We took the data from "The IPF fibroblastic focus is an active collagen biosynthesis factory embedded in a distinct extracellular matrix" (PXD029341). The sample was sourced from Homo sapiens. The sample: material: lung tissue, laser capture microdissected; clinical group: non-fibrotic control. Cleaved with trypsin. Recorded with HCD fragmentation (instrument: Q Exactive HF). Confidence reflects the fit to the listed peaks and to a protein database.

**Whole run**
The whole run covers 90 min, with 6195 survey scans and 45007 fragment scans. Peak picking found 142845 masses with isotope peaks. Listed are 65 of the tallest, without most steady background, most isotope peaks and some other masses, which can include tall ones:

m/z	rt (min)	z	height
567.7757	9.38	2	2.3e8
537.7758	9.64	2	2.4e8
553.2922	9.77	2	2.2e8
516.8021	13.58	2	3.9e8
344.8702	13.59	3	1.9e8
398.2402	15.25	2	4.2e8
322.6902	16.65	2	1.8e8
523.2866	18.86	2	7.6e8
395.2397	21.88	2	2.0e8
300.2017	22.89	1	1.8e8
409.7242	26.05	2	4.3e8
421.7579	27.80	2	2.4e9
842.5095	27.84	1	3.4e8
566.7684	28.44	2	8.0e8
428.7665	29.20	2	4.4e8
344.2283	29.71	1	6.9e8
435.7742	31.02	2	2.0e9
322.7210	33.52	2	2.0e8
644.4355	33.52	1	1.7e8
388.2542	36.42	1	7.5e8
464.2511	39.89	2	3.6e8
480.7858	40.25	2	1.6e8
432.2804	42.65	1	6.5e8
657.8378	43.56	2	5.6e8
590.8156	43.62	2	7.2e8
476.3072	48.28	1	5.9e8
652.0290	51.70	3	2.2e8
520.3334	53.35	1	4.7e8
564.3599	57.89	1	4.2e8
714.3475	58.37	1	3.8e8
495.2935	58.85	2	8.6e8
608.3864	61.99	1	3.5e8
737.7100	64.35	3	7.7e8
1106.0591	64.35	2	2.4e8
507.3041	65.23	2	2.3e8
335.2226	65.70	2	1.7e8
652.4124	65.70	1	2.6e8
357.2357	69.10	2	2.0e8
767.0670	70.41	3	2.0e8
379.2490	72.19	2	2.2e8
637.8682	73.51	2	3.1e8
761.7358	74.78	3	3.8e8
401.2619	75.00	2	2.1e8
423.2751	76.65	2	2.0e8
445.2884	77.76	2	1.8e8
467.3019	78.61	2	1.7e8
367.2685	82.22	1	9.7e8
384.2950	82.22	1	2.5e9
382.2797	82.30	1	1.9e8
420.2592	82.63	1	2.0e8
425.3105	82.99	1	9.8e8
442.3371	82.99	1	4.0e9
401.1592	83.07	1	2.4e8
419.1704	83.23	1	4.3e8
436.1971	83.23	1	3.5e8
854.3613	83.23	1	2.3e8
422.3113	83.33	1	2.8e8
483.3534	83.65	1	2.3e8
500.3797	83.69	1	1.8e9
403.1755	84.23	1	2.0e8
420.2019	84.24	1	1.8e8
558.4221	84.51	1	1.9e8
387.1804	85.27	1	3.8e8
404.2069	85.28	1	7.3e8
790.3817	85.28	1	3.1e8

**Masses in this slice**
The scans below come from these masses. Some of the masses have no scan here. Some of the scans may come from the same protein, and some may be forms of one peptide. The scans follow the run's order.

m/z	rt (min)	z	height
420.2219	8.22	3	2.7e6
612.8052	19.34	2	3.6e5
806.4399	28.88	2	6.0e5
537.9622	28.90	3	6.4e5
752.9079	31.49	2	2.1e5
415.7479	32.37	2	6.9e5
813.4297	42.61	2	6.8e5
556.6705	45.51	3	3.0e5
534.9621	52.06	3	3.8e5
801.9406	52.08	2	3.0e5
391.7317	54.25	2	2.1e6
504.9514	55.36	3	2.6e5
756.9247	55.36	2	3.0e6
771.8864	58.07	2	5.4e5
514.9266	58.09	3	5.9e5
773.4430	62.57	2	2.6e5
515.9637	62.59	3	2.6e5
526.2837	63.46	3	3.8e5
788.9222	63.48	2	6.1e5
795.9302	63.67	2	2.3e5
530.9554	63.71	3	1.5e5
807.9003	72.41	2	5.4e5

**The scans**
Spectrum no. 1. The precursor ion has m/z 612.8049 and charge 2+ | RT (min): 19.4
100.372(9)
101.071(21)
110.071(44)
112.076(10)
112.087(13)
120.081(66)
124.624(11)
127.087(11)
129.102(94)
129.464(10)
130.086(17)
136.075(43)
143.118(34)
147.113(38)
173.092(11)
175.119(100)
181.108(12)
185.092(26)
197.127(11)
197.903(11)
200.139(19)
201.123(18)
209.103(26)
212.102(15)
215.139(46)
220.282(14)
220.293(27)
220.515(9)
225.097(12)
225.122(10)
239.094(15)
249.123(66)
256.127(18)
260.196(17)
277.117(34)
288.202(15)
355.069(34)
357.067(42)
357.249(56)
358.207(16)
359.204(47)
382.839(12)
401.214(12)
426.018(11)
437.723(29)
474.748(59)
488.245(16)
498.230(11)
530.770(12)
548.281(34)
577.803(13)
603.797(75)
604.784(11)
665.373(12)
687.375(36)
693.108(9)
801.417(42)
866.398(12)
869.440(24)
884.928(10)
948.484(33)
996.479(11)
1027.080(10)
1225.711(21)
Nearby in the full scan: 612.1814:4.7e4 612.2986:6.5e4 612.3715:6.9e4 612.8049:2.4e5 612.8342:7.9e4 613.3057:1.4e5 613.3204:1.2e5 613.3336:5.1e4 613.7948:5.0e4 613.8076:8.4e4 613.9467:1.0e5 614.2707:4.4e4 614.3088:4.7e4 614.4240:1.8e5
Candidates, best first: {"EFFNGK(+14.02)EPSR": "strong"}
From: Endoplasmic reticulum chaperone BiP (HSPA5, P11021)
Assigned peaks: 175.119 = y1, 359.204 = y3, 488.245 = y4, 687.375 = y6, 801.417 = y7, 401.214 = y7^2, 948.484 = y8, 474.748 = y8^2, 548.281 = y9^2, 277.117 = b2, 866.398 = b7, 249.123 = a2, 603.797 = precursor-H2O^2, 112.087 = imm. R-NH3, 120.081 = imm. F

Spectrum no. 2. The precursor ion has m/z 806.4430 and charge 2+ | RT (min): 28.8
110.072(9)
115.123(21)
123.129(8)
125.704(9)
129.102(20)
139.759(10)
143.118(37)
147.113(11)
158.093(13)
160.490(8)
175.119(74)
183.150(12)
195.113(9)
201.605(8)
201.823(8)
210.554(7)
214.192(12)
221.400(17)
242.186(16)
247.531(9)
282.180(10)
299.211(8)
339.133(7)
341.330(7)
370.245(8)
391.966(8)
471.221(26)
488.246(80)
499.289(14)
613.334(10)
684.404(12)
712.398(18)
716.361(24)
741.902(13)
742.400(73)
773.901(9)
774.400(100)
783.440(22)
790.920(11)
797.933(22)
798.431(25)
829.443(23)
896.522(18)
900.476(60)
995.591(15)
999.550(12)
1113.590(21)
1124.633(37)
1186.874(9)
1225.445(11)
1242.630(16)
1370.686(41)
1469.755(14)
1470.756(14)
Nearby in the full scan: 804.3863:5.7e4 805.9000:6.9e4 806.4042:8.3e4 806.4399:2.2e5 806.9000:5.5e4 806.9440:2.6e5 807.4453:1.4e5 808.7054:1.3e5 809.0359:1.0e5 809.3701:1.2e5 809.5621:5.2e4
Candidates, best first: {"K(+14.02)VGAENVAIVEPSER": "strong"}
From: Sulfide:quinone oxidoreductase, mitochondrial (SQOR, Q9Y6N5)
Assigned peaks: 175.119 = y1, 488.246 = y4, 716.361 = y6, 829.443 = y7, 900.476 = y8, 999.550 = y9, 1113.590 = y10, 1242.630 = y11, 1370.686 = y13, 1469.755 = y14, 242.186 = b2, 299.211 = b3, 370.245 = b4, 499.289 = b5, 613.334 = b6, 712.398 = b7, 783.440 = b8, 896.522 = b9, 995.591 = b10, 1124.633 = b11, 158.093 = y1-NH3, 471.221 = y4-NH3, 282.180 = b3-NH3, 115.123 = a1, 214.192 = a2, 684.404 = a7, 797.933 = precursor-NH3^2, 798.431 = precursor-NH3^2 13C, 1470.756 = y14 13C

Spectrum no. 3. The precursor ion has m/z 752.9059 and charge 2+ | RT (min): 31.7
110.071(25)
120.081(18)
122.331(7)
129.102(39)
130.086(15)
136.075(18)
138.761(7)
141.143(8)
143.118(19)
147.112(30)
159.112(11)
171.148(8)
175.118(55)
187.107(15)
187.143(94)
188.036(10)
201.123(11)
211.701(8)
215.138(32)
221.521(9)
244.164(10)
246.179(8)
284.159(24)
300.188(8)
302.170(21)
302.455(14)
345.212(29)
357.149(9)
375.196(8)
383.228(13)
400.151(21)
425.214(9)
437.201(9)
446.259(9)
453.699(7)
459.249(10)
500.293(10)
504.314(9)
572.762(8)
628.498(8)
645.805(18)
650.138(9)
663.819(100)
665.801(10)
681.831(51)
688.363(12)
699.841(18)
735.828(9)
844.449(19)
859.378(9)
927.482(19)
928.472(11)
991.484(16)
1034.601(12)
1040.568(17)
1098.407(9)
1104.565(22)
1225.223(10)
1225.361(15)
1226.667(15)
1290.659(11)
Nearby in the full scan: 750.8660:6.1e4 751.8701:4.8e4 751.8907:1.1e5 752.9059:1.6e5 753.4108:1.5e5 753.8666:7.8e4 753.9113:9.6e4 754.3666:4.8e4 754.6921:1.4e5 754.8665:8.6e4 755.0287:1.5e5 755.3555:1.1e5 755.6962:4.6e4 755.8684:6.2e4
Candidates, best first: {"TISVIM(+15.99)K(+27.99)NQTPTK": "strong"}
From: Sulfide:quinone oxidoreductase, mitochondrial (SQOR, Q9Y6N5)
Assigned peaks: 147.112 = y1, 345.212 = y3, 446.259 = y4, 688.363 = y6, 844.449 = y7, 991.484 = y8, 1104.565 = y9, 1290.659 = y11, 215.138 = b2, 302.170 = b3, 129.102 = y1-H2O, 130.086 = y1-NH3, 927.482 = y8-CH4SO, 1040.568 = y9-CH4SO, 1226.667 = y11-CH4SO, 284.159 = b3-H2O, 383.228 = b4-H2O, 187.143 = a2, 300.188 = int. ISV

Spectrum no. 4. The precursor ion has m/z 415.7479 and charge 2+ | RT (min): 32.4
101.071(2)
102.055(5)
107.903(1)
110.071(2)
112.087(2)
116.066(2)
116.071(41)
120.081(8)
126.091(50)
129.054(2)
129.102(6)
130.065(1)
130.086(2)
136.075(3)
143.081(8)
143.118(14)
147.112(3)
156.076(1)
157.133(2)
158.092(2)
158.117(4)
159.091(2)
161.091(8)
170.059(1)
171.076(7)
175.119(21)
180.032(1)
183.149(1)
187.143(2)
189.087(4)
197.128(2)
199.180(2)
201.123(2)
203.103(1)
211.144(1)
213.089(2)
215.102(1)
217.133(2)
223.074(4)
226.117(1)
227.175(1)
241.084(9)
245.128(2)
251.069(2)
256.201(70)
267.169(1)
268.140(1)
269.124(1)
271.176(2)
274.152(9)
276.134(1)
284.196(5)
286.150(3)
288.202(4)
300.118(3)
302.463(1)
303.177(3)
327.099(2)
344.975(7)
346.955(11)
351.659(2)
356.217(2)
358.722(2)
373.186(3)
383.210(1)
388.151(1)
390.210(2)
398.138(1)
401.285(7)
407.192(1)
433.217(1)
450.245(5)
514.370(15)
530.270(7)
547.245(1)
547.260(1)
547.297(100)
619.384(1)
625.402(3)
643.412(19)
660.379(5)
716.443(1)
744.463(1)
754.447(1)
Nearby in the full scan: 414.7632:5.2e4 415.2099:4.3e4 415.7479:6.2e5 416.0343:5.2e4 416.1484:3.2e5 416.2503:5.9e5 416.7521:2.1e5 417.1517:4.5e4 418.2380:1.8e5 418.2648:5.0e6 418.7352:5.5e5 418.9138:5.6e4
Candidates, best first: no reliable match

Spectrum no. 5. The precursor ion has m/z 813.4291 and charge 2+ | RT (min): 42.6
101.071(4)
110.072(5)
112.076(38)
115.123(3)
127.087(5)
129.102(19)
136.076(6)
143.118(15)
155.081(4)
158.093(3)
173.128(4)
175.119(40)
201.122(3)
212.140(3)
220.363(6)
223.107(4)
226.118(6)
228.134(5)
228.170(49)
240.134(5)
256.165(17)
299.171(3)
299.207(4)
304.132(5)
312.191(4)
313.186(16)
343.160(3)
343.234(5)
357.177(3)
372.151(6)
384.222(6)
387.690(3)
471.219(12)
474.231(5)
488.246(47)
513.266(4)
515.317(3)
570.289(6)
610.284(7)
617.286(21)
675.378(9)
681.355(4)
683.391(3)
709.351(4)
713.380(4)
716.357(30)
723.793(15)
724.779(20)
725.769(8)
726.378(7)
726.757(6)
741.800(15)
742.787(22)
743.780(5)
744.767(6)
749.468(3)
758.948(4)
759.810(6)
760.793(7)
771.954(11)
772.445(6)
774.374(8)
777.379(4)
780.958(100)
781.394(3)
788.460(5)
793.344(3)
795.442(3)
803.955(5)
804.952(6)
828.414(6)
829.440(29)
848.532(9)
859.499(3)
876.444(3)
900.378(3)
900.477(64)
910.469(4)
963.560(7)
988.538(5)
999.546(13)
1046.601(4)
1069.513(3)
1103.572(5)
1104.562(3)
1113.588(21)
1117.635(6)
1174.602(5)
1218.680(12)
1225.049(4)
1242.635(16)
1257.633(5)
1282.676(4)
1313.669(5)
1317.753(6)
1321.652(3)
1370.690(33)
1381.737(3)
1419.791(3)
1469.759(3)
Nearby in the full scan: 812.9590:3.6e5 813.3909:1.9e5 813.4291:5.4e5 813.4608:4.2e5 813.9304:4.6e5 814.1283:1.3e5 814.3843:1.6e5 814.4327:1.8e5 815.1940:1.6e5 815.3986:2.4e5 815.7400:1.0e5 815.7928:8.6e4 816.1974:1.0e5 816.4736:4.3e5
Compared with scan 2, this peptide measures about 13.97 Da heavier. Recurring here: scan 2's y6, y7, y8, y9, y10, y11, y13 and y14. Shifted by that mass: that scan's b2 to 256.165, b3 to 313.186, b4 to 384.222, b5 to 513.266, b7 to 726.378.
Candidates, best first: {"K(+27.99)VGAENVAIVEPSER": "strong"}
From: Sulfide:quinone oxidoreductase, mitochondrial (SQOR, Q9Y6N5)
Assigned peaks: 175.119 = y1, 488.246 = y4, 617.286 = y5, 716.357 = y6, 829.440 = y7, 900.477 = y8, 999.546 = y9, 1113.588 = y10, 1242.635 = y11, 1313.669 = y12, 1370.690 = y13, 1469.759 = y14, 256.165 = b2, 313.186 = b3, 384.222 = b4, 513.266 = b5, 726.378 = b7, 158.093 = y1-NH3, 471.219 = y4-NH3, 610.284 = b6-NH3, 709.351 = b7-NH3, 129.102 = a1, 228.170 = a2, 228.134 = int. VGA, 343.160 = int. ENV, 357.177 = int. VGAE, 372.151 = int. GAEN

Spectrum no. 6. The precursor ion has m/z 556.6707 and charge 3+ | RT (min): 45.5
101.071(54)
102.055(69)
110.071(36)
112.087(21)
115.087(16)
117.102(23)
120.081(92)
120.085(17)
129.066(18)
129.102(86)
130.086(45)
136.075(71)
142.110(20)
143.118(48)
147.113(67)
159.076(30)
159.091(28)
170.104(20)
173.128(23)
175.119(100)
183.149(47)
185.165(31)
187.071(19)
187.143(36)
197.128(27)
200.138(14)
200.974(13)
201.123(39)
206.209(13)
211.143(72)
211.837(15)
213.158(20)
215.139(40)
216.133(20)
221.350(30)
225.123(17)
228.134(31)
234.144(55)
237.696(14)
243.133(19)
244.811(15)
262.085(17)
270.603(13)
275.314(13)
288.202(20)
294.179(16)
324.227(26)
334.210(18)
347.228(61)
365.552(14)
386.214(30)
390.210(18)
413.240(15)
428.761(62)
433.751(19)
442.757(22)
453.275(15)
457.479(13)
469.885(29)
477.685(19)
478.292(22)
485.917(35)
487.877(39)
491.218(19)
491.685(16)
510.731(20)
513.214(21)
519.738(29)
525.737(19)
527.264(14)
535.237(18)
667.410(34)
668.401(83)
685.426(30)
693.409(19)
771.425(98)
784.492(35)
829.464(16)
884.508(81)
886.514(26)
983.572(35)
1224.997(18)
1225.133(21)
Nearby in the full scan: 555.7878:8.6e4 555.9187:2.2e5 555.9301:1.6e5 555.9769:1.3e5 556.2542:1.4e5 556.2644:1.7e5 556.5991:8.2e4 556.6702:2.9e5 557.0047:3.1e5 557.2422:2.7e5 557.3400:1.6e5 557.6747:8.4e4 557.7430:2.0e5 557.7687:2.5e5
Candidates, best first: {"K(+14.02)KELEEIVQPIISK": "moderate", "KK(+14.02)ELEEIVQPIISK": "very weak"}
The peaks do not settle the modification site.
From: Endoplasmic reticulum chaperone BiP (HSPA5, P11021)
Assigned peaks (first sequence): 147.113 = y1, 234.144 = y2, 347.228 = y3, 685.426 = y6, 784.492 = y7, 771.425 = b6, 386.214 = b6^2, 884.508 = b7, 442.757 = b7^2, 983.572 = b8, 129.102 = y1-H2O, 130.086 = y1-NH3, 216.133 = y2-H2O, 667.410 = y6-H2O, 668.401 = y6-NH3, 334.210 = y6-H2O^2, 433.751 = b7-H2O^2, 324.227 = int. PII, 101.071 = imm. Q, 102.055 = imm. E

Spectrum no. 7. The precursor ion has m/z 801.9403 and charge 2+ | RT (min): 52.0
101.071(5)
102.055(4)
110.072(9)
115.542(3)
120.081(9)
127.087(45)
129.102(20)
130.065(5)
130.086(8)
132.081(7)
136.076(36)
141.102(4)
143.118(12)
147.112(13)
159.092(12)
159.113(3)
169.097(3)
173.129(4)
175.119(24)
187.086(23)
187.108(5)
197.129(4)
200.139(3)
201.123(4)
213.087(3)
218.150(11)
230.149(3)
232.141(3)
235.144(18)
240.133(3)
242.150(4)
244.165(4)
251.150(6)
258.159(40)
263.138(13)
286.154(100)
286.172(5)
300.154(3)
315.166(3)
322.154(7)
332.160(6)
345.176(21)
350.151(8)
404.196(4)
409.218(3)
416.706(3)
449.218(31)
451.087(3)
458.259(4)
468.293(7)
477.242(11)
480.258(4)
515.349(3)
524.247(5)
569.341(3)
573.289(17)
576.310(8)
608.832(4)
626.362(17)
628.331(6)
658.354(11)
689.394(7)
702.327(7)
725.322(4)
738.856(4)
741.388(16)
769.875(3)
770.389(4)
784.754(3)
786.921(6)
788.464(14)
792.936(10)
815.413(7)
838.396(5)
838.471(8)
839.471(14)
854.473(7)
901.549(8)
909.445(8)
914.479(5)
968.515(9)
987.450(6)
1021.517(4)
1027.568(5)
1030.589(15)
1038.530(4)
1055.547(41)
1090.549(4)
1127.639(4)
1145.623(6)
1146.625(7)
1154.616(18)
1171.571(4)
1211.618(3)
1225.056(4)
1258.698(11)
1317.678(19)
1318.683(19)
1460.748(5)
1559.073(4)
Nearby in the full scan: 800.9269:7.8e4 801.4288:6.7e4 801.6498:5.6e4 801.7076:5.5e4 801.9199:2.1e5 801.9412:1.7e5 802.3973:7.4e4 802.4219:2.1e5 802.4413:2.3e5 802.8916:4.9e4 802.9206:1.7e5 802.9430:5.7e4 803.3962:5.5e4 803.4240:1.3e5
Candidates, best first: {"K(+14.02)SDIDEIVLVGGSTR": "strong"}
From: Endoplasmic reticulum chaperone BiP (HSPA5, P11021)
Assigned peaks: 175.119 = y1, 477.242 = y5, 576.310 = y6, 689.394 = y7, 788.464 = y8, 901.549 = y9, 1030.589 = y10, 1145.623 = y11, 1258.698 = y12, 1460.748 = y14, 230.149 = b2, 345.176 = b3, 458.259 = b4, 573.289 = b5, 702.327 = b6, 815.413 = b7, 914.479 = b8, 1027.568 = b9, 258.159 = y2-H2O, 792.936 = precursor-H2O^2, 102.055 = imm. E, 1146.625 = y11 13C

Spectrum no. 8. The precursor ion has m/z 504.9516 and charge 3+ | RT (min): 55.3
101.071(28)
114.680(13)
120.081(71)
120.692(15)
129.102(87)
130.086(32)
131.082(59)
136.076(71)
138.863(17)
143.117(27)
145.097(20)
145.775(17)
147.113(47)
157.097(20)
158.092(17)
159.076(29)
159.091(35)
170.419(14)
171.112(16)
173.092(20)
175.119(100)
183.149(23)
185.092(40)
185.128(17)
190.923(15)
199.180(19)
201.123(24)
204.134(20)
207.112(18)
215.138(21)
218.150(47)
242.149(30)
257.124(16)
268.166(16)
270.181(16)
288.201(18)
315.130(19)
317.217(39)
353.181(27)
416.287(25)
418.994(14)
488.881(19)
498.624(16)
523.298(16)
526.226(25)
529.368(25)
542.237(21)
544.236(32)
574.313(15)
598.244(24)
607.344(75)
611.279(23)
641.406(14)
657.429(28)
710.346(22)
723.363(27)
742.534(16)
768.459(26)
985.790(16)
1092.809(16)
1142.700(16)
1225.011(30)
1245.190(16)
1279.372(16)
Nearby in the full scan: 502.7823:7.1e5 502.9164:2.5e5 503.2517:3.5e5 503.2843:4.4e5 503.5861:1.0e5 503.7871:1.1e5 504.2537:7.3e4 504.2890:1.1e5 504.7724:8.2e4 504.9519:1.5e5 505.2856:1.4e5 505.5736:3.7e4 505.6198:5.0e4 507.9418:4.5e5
Candidates, best first: {"SAAENAALQQLVVAK": "very strong"}
From: Pulmonary surfactant-associated protein D (SFTPD, P35247)
Assigned peaks: 147.113 = y1, 218.150 = y2, 317.217 = y3, 416.287 = y4, 529.368 = y5, 657.429 = y6, 159.076 = b2, 544.236 = b6, 129.102 = y1-H2O, 130.086 = y1-NH3, 201.123 = y2-NH3, 768.459 = y7-NH3, 526.226 = b6-H2O, 598.244 = b7-NH3, 710.346 = b8-H2O, 131.082 = a2, 257.124 = int. NAA, 270.181 = int. VVA, 315.130 = int. AEN, 101.071 = imm. Q

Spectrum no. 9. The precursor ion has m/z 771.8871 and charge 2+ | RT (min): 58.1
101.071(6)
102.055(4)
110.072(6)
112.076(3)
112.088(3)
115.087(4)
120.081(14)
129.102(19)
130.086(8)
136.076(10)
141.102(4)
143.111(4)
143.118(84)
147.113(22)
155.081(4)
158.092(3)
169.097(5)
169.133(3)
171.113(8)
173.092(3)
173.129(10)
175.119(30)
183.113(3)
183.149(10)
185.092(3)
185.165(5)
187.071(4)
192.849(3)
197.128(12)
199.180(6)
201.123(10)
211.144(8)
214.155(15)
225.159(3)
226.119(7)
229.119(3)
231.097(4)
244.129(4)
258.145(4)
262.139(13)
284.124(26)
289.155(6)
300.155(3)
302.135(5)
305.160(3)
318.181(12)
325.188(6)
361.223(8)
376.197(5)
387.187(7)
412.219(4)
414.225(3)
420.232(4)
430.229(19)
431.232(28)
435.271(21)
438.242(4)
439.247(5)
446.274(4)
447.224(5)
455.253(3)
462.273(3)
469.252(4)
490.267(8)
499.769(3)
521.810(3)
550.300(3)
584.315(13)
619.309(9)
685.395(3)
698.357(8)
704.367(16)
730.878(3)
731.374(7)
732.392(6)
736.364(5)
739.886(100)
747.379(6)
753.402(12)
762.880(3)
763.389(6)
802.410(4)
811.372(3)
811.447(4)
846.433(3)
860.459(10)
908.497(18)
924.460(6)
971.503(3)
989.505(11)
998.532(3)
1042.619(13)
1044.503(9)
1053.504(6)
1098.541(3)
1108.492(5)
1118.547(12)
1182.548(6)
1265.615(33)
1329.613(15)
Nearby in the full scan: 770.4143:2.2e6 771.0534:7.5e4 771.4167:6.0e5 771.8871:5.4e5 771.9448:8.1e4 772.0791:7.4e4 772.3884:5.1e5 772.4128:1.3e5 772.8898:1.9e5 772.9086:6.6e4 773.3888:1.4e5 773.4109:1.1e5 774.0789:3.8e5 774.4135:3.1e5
Candidates, best first: {"AK(+14.02)FEELNM(+15.99)DLFR": "strong"}
From: Endoplasmic reticulum chaperone BiP (HSPA5, P11021)
Assigned peaks: 175.119 = y1, 435.271 = y3, 550.300 = y4, 811.372 = y6, 924.460 = y7, 1053.504 = y8, 1182.548 = y9, 1329.613 = y10, 736.364 = y11^2, 214.155 = b2, 361.223 = b3, 490.267 = b4, 619.309 = b5, 732.392 = b6, 846.433 = b7, 1108.492 = b9, 158.092 = y1-NH3, 305.160 = y2-NH3, 747.379 = y6-CH4SO, 860.459 = y7-CH4SO, 989.505 = y8-CH4SO, 1118.547 = y9-CH4SO, 1265.615 = y10-CH4SO, 704.367 = y11-CH4SO^2, 197.128 = b2-NH3, 1044.503 = b9-CH4SO, 462.273 = a4, 739.886 = precursor-CH4SO^2, 762.880 = precursor-H2O^2, 102.055 = imm. E, 112.088 = imm. R-NH3, 120.081 = imm. F

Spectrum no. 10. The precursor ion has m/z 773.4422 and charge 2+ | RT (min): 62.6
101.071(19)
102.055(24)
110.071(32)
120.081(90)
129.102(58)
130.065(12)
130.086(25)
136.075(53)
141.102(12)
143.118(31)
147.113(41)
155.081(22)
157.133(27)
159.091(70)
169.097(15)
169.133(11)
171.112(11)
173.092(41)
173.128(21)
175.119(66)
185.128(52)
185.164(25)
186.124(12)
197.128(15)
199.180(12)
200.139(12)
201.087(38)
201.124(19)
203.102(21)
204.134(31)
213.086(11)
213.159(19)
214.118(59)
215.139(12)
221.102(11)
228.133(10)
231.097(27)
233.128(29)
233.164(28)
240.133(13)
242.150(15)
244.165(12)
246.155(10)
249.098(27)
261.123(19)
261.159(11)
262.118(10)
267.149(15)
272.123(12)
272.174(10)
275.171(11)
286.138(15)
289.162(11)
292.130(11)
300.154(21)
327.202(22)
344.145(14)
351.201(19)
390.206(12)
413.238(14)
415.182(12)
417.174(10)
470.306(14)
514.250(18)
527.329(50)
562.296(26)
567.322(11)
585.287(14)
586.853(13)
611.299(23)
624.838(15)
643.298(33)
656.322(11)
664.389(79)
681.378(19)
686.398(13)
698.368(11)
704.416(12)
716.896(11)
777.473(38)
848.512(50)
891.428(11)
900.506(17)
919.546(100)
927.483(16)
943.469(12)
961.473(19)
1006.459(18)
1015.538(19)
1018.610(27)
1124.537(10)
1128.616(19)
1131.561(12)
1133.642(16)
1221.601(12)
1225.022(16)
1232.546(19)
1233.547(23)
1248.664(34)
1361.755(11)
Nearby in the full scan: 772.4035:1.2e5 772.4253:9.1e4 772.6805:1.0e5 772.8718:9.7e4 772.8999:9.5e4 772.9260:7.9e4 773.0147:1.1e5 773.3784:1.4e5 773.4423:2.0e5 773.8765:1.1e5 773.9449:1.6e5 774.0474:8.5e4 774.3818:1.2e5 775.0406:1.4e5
Candidates, best first: {"LALDDVAALHGPVVR": "very strong"}
From: L-amino-acid oxidase (IL4I1, Q96RQ9)
Assigned peaks: 175.119 = y1, 470.306 = y4, 527.329 = y5, 664.389 = y6, 777.473 = y7, 848.512 = y8, 919.546 = y9, 1018.610 = y10, 1133.642 = y11, 567.322 = y11^2, 1248.664 = y12, 624.838 = y12^2, 1361.755 = y13, 681.378 = y13^2, 716.896 = y14^2, 185.128 = b2, 413.238 = b4, 698.368 = b7, 157.133 = a2, 242.150 = int. VAA, 286.138 = int. DVA, 300.154 = int. ALD, 344.145 = int. LDD, 415.182 = int. ALDD, 110.071 = imm. H

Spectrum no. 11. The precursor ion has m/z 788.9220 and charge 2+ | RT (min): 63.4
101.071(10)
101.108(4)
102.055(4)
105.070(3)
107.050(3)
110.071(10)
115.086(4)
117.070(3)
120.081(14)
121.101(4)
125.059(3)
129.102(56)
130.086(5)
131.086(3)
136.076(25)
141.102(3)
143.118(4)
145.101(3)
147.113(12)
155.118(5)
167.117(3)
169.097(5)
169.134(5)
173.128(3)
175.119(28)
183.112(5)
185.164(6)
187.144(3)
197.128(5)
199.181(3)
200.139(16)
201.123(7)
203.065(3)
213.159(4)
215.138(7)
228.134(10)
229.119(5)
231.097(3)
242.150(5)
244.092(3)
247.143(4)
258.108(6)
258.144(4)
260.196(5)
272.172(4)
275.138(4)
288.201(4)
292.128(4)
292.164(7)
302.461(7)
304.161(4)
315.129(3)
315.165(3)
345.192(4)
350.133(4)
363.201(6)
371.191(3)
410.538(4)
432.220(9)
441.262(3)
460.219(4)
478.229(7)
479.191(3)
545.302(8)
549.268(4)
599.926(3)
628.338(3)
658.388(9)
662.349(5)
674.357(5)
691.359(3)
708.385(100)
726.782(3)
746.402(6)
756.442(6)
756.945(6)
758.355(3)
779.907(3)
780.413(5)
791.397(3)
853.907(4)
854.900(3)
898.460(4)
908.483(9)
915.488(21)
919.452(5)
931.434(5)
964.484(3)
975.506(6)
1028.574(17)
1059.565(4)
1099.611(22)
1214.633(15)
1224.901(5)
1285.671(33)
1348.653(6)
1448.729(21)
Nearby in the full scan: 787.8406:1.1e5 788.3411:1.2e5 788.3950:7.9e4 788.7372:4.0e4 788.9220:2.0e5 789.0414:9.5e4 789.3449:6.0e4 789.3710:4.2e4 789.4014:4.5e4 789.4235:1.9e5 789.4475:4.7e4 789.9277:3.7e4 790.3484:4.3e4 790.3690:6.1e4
Candidates, best first: {"KYADALQEIIQER": "very strong"}
From: Sulfide:quinone oxidoreductase, mitochondrial (SQOR, Q9Y6N5)
Assigned peaks: 175.119 = y1, 304.161 = y2, 432.220 = y3, 545.302 = y4, 658.388 = y5, 915.488 = y7, 1028.574 = y8, 1099.611 = y9, 1214.633 = y10, 1285.671 = y11, 1448.729 = y12, 292.164 = b2, 363.201 = b3, 478.229 = b4, 549.268 = b5, 662.349 = b6, 919.452 = b8, 898.460 = y7-NH3, 275.138 = b2-NH3, 345.192 = b3-H2O, 460.219 = b4-H2O, 628.338 = b11-H2O^2, 101.108 = a1, 779.907 = precursor-H2O^2, 780.413 = precursor-NH3^2, 258.108 = int. ADA, 350.133 = int. YAD, 371.191 = int. LQE, 101.071 = imm. Q, 102.055 = imm. E, 136.076 = imm. Y

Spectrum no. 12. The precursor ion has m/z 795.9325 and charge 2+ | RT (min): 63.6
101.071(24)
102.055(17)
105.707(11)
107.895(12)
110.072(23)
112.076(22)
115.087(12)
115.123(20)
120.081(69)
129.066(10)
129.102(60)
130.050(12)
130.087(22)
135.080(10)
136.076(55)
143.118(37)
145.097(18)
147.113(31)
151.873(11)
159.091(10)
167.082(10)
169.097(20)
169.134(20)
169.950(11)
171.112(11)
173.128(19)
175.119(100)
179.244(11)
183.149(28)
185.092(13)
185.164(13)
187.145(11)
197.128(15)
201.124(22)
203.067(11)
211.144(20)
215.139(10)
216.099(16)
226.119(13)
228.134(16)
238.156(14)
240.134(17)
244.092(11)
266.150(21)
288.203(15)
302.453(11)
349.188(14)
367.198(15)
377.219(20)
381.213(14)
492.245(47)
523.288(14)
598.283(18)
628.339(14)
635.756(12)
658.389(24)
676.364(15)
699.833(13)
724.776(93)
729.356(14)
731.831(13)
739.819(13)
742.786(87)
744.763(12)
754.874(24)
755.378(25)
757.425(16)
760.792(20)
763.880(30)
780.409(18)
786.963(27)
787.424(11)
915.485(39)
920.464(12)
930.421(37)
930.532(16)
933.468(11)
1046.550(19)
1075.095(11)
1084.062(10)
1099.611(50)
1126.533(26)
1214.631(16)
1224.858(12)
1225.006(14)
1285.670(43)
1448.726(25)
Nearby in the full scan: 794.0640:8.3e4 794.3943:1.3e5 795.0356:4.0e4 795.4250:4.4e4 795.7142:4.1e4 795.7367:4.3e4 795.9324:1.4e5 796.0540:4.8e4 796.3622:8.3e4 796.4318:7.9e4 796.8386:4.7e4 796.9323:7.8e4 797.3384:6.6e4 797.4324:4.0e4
Compared with scan 11, this peptide measures about 14.02 Da heavier. Recurring here: that scan's y1, y5, y7, y9, y10, y11 and y12. Moved by the same mass: scan 11's b3 to 377.219, b4 to 492.245, b6 to 676.364, b8 to 933.468.
Candidates, best first: {"K(+14.02)YADALQEIIQER": "strong"}
From: Sulfide:quinone oxidoreductase, mitochondrial (SQOR, Q9Y6N5)
Assigned peaks: 175.119 = y1, 658.389 = y5, 787.424 = y6, 915.485 = y7, 1099.611 = y9, 1214.631 = y10, 1285.670 = y11, 1448.726 = y12, 377.219 = b3, 492.245 = b4, 676.364 = b6, 933.468 = b8, 1046.550 = b9, 115.123 = a1, 101.071 = imm. Q, 102.055 = imm. E, 136.076 = imm. Y

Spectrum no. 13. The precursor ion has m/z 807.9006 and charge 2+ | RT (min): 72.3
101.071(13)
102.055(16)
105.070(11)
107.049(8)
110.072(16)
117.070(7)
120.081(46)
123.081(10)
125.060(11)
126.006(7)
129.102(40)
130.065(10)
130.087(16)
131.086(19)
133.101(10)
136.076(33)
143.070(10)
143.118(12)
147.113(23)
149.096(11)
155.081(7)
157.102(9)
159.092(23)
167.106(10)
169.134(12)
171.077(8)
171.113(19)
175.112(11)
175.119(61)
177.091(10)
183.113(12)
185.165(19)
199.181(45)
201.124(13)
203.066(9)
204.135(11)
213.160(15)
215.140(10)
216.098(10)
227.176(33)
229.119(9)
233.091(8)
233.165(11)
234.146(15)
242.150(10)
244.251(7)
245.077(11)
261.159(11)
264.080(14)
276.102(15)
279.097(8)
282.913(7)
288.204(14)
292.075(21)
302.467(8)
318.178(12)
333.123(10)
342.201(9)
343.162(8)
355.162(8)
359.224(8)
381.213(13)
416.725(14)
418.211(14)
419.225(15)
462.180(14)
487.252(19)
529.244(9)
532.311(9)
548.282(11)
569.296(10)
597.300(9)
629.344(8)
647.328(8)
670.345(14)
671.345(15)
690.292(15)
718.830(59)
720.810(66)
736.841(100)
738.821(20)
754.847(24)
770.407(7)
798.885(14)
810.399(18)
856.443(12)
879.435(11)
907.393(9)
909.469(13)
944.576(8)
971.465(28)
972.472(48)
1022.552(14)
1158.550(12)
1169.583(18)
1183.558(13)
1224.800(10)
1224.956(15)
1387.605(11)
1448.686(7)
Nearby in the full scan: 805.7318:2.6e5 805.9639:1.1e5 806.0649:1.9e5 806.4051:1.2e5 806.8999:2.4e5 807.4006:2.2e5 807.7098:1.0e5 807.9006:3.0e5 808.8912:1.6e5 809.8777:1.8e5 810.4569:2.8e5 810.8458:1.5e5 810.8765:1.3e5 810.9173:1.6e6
Candidates, best first: {"GAM(+15.99)GIM(+15.99)LVYDITNGK": "very strong"}
From: Ras-related protein Rab-10 (RAB10, P61026)
Assigned peaks: 147.113 = y1, 204.135 = y2, 318.178 = y3, 419.225 = y4, 532.311 = y5, 810.399 = y7, 909.469 = y8, 1022.552 = y9, 1169.583 = y10, 670.345 = y12^2, 276.102 = b3, 333.123 = b4, 129.102 = y1-H2O, 130.087 = y1-NH3, 529.244 = b6-CH4SO, 101.071 = a2, 798.885 = precursor-H2O^2, 136.076 = imm. Y
Probable second peptide in the scan: LLDNWDSVTSTFSK [z=2] - 227.176 = b2, 234.146 = y2, 342.201 = b3, 381.213 = y3, 569.296 = y5, 856.443 = y8, 971.465 = y9

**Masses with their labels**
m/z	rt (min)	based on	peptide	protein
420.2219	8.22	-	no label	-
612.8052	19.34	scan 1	EFFNGK(+14.02)EPSR	HSPA5
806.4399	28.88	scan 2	K(+14.02)VGAENVAIVEPSER	SQOR
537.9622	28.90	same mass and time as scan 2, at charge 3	K(+14.02)VGAENVAIVEPSER	SQOR
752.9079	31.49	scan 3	TISVIM(+15.99)K(+27.99)NQTPTK	SQOR
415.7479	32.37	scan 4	no label	-
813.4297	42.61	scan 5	K(+27.99)VGAENVAIVEPSER	SQOR
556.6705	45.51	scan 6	K(+14.02)KELEEIVQPIISK (site uncertain)	HSPA5
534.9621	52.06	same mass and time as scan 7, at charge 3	K(+14.02)SDIDEIVLVGGSTR	HSPA5
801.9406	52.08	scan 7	K(+14.02)SDIDEIVLVGGSTR	HSPA5
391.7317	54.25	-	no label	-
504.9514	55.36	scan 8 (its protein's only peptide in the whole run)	SAAENAALQQLVVAK	SFTPD (rests on one peptide)
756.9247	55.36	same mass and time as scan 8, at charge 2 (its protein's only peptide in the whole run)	SAAENAALQQLVVAK	SFTPD (rests on one peptide)
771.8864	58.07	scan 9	AK(+14.02)FEELNM(+15.99)DLFR	HSPA5
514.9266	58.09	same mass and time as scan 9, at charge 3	AK(+14.02)FEELNM(+15.99)DLFR	HSPA5
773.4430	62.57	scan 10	LALDDVAALHGPVVR	IL4I1
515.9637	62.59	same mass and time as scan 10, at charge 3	LALDDVAALHGPVVR	IL4I1
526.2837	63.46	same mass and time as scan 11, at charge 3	KYADALQEIIQER	SQOR
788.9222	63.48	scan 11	KYADALQEIIQER	SQOR
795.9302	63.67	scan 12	K(+14.02)YADALQEIIQER	SQOR
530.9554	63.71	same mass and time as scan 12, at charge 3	K(+14.02)YADALQEIIQER	SQOR
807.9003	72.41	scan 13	GAM(+15.99)GIM(+15.99)LVYDITNGK	RAB10

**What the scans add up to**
- Scans 1, 6, 7 and 9: 4 peptides of Endoplasmic reticulum chaperone BiP (HSPA5, P11021). These scans cover residues 325-336, 353-367, 377-386 and 620-633 of its 654 residues.
- Scans 2, 3, 5, 11 and 12: 3 peptides of Sulfide:quinone oxidoreductase, mitochondrial (SQOR, Q9Y6N5). These scans cover residues 65-79, 241-253 and 359-371 of its 450 residues.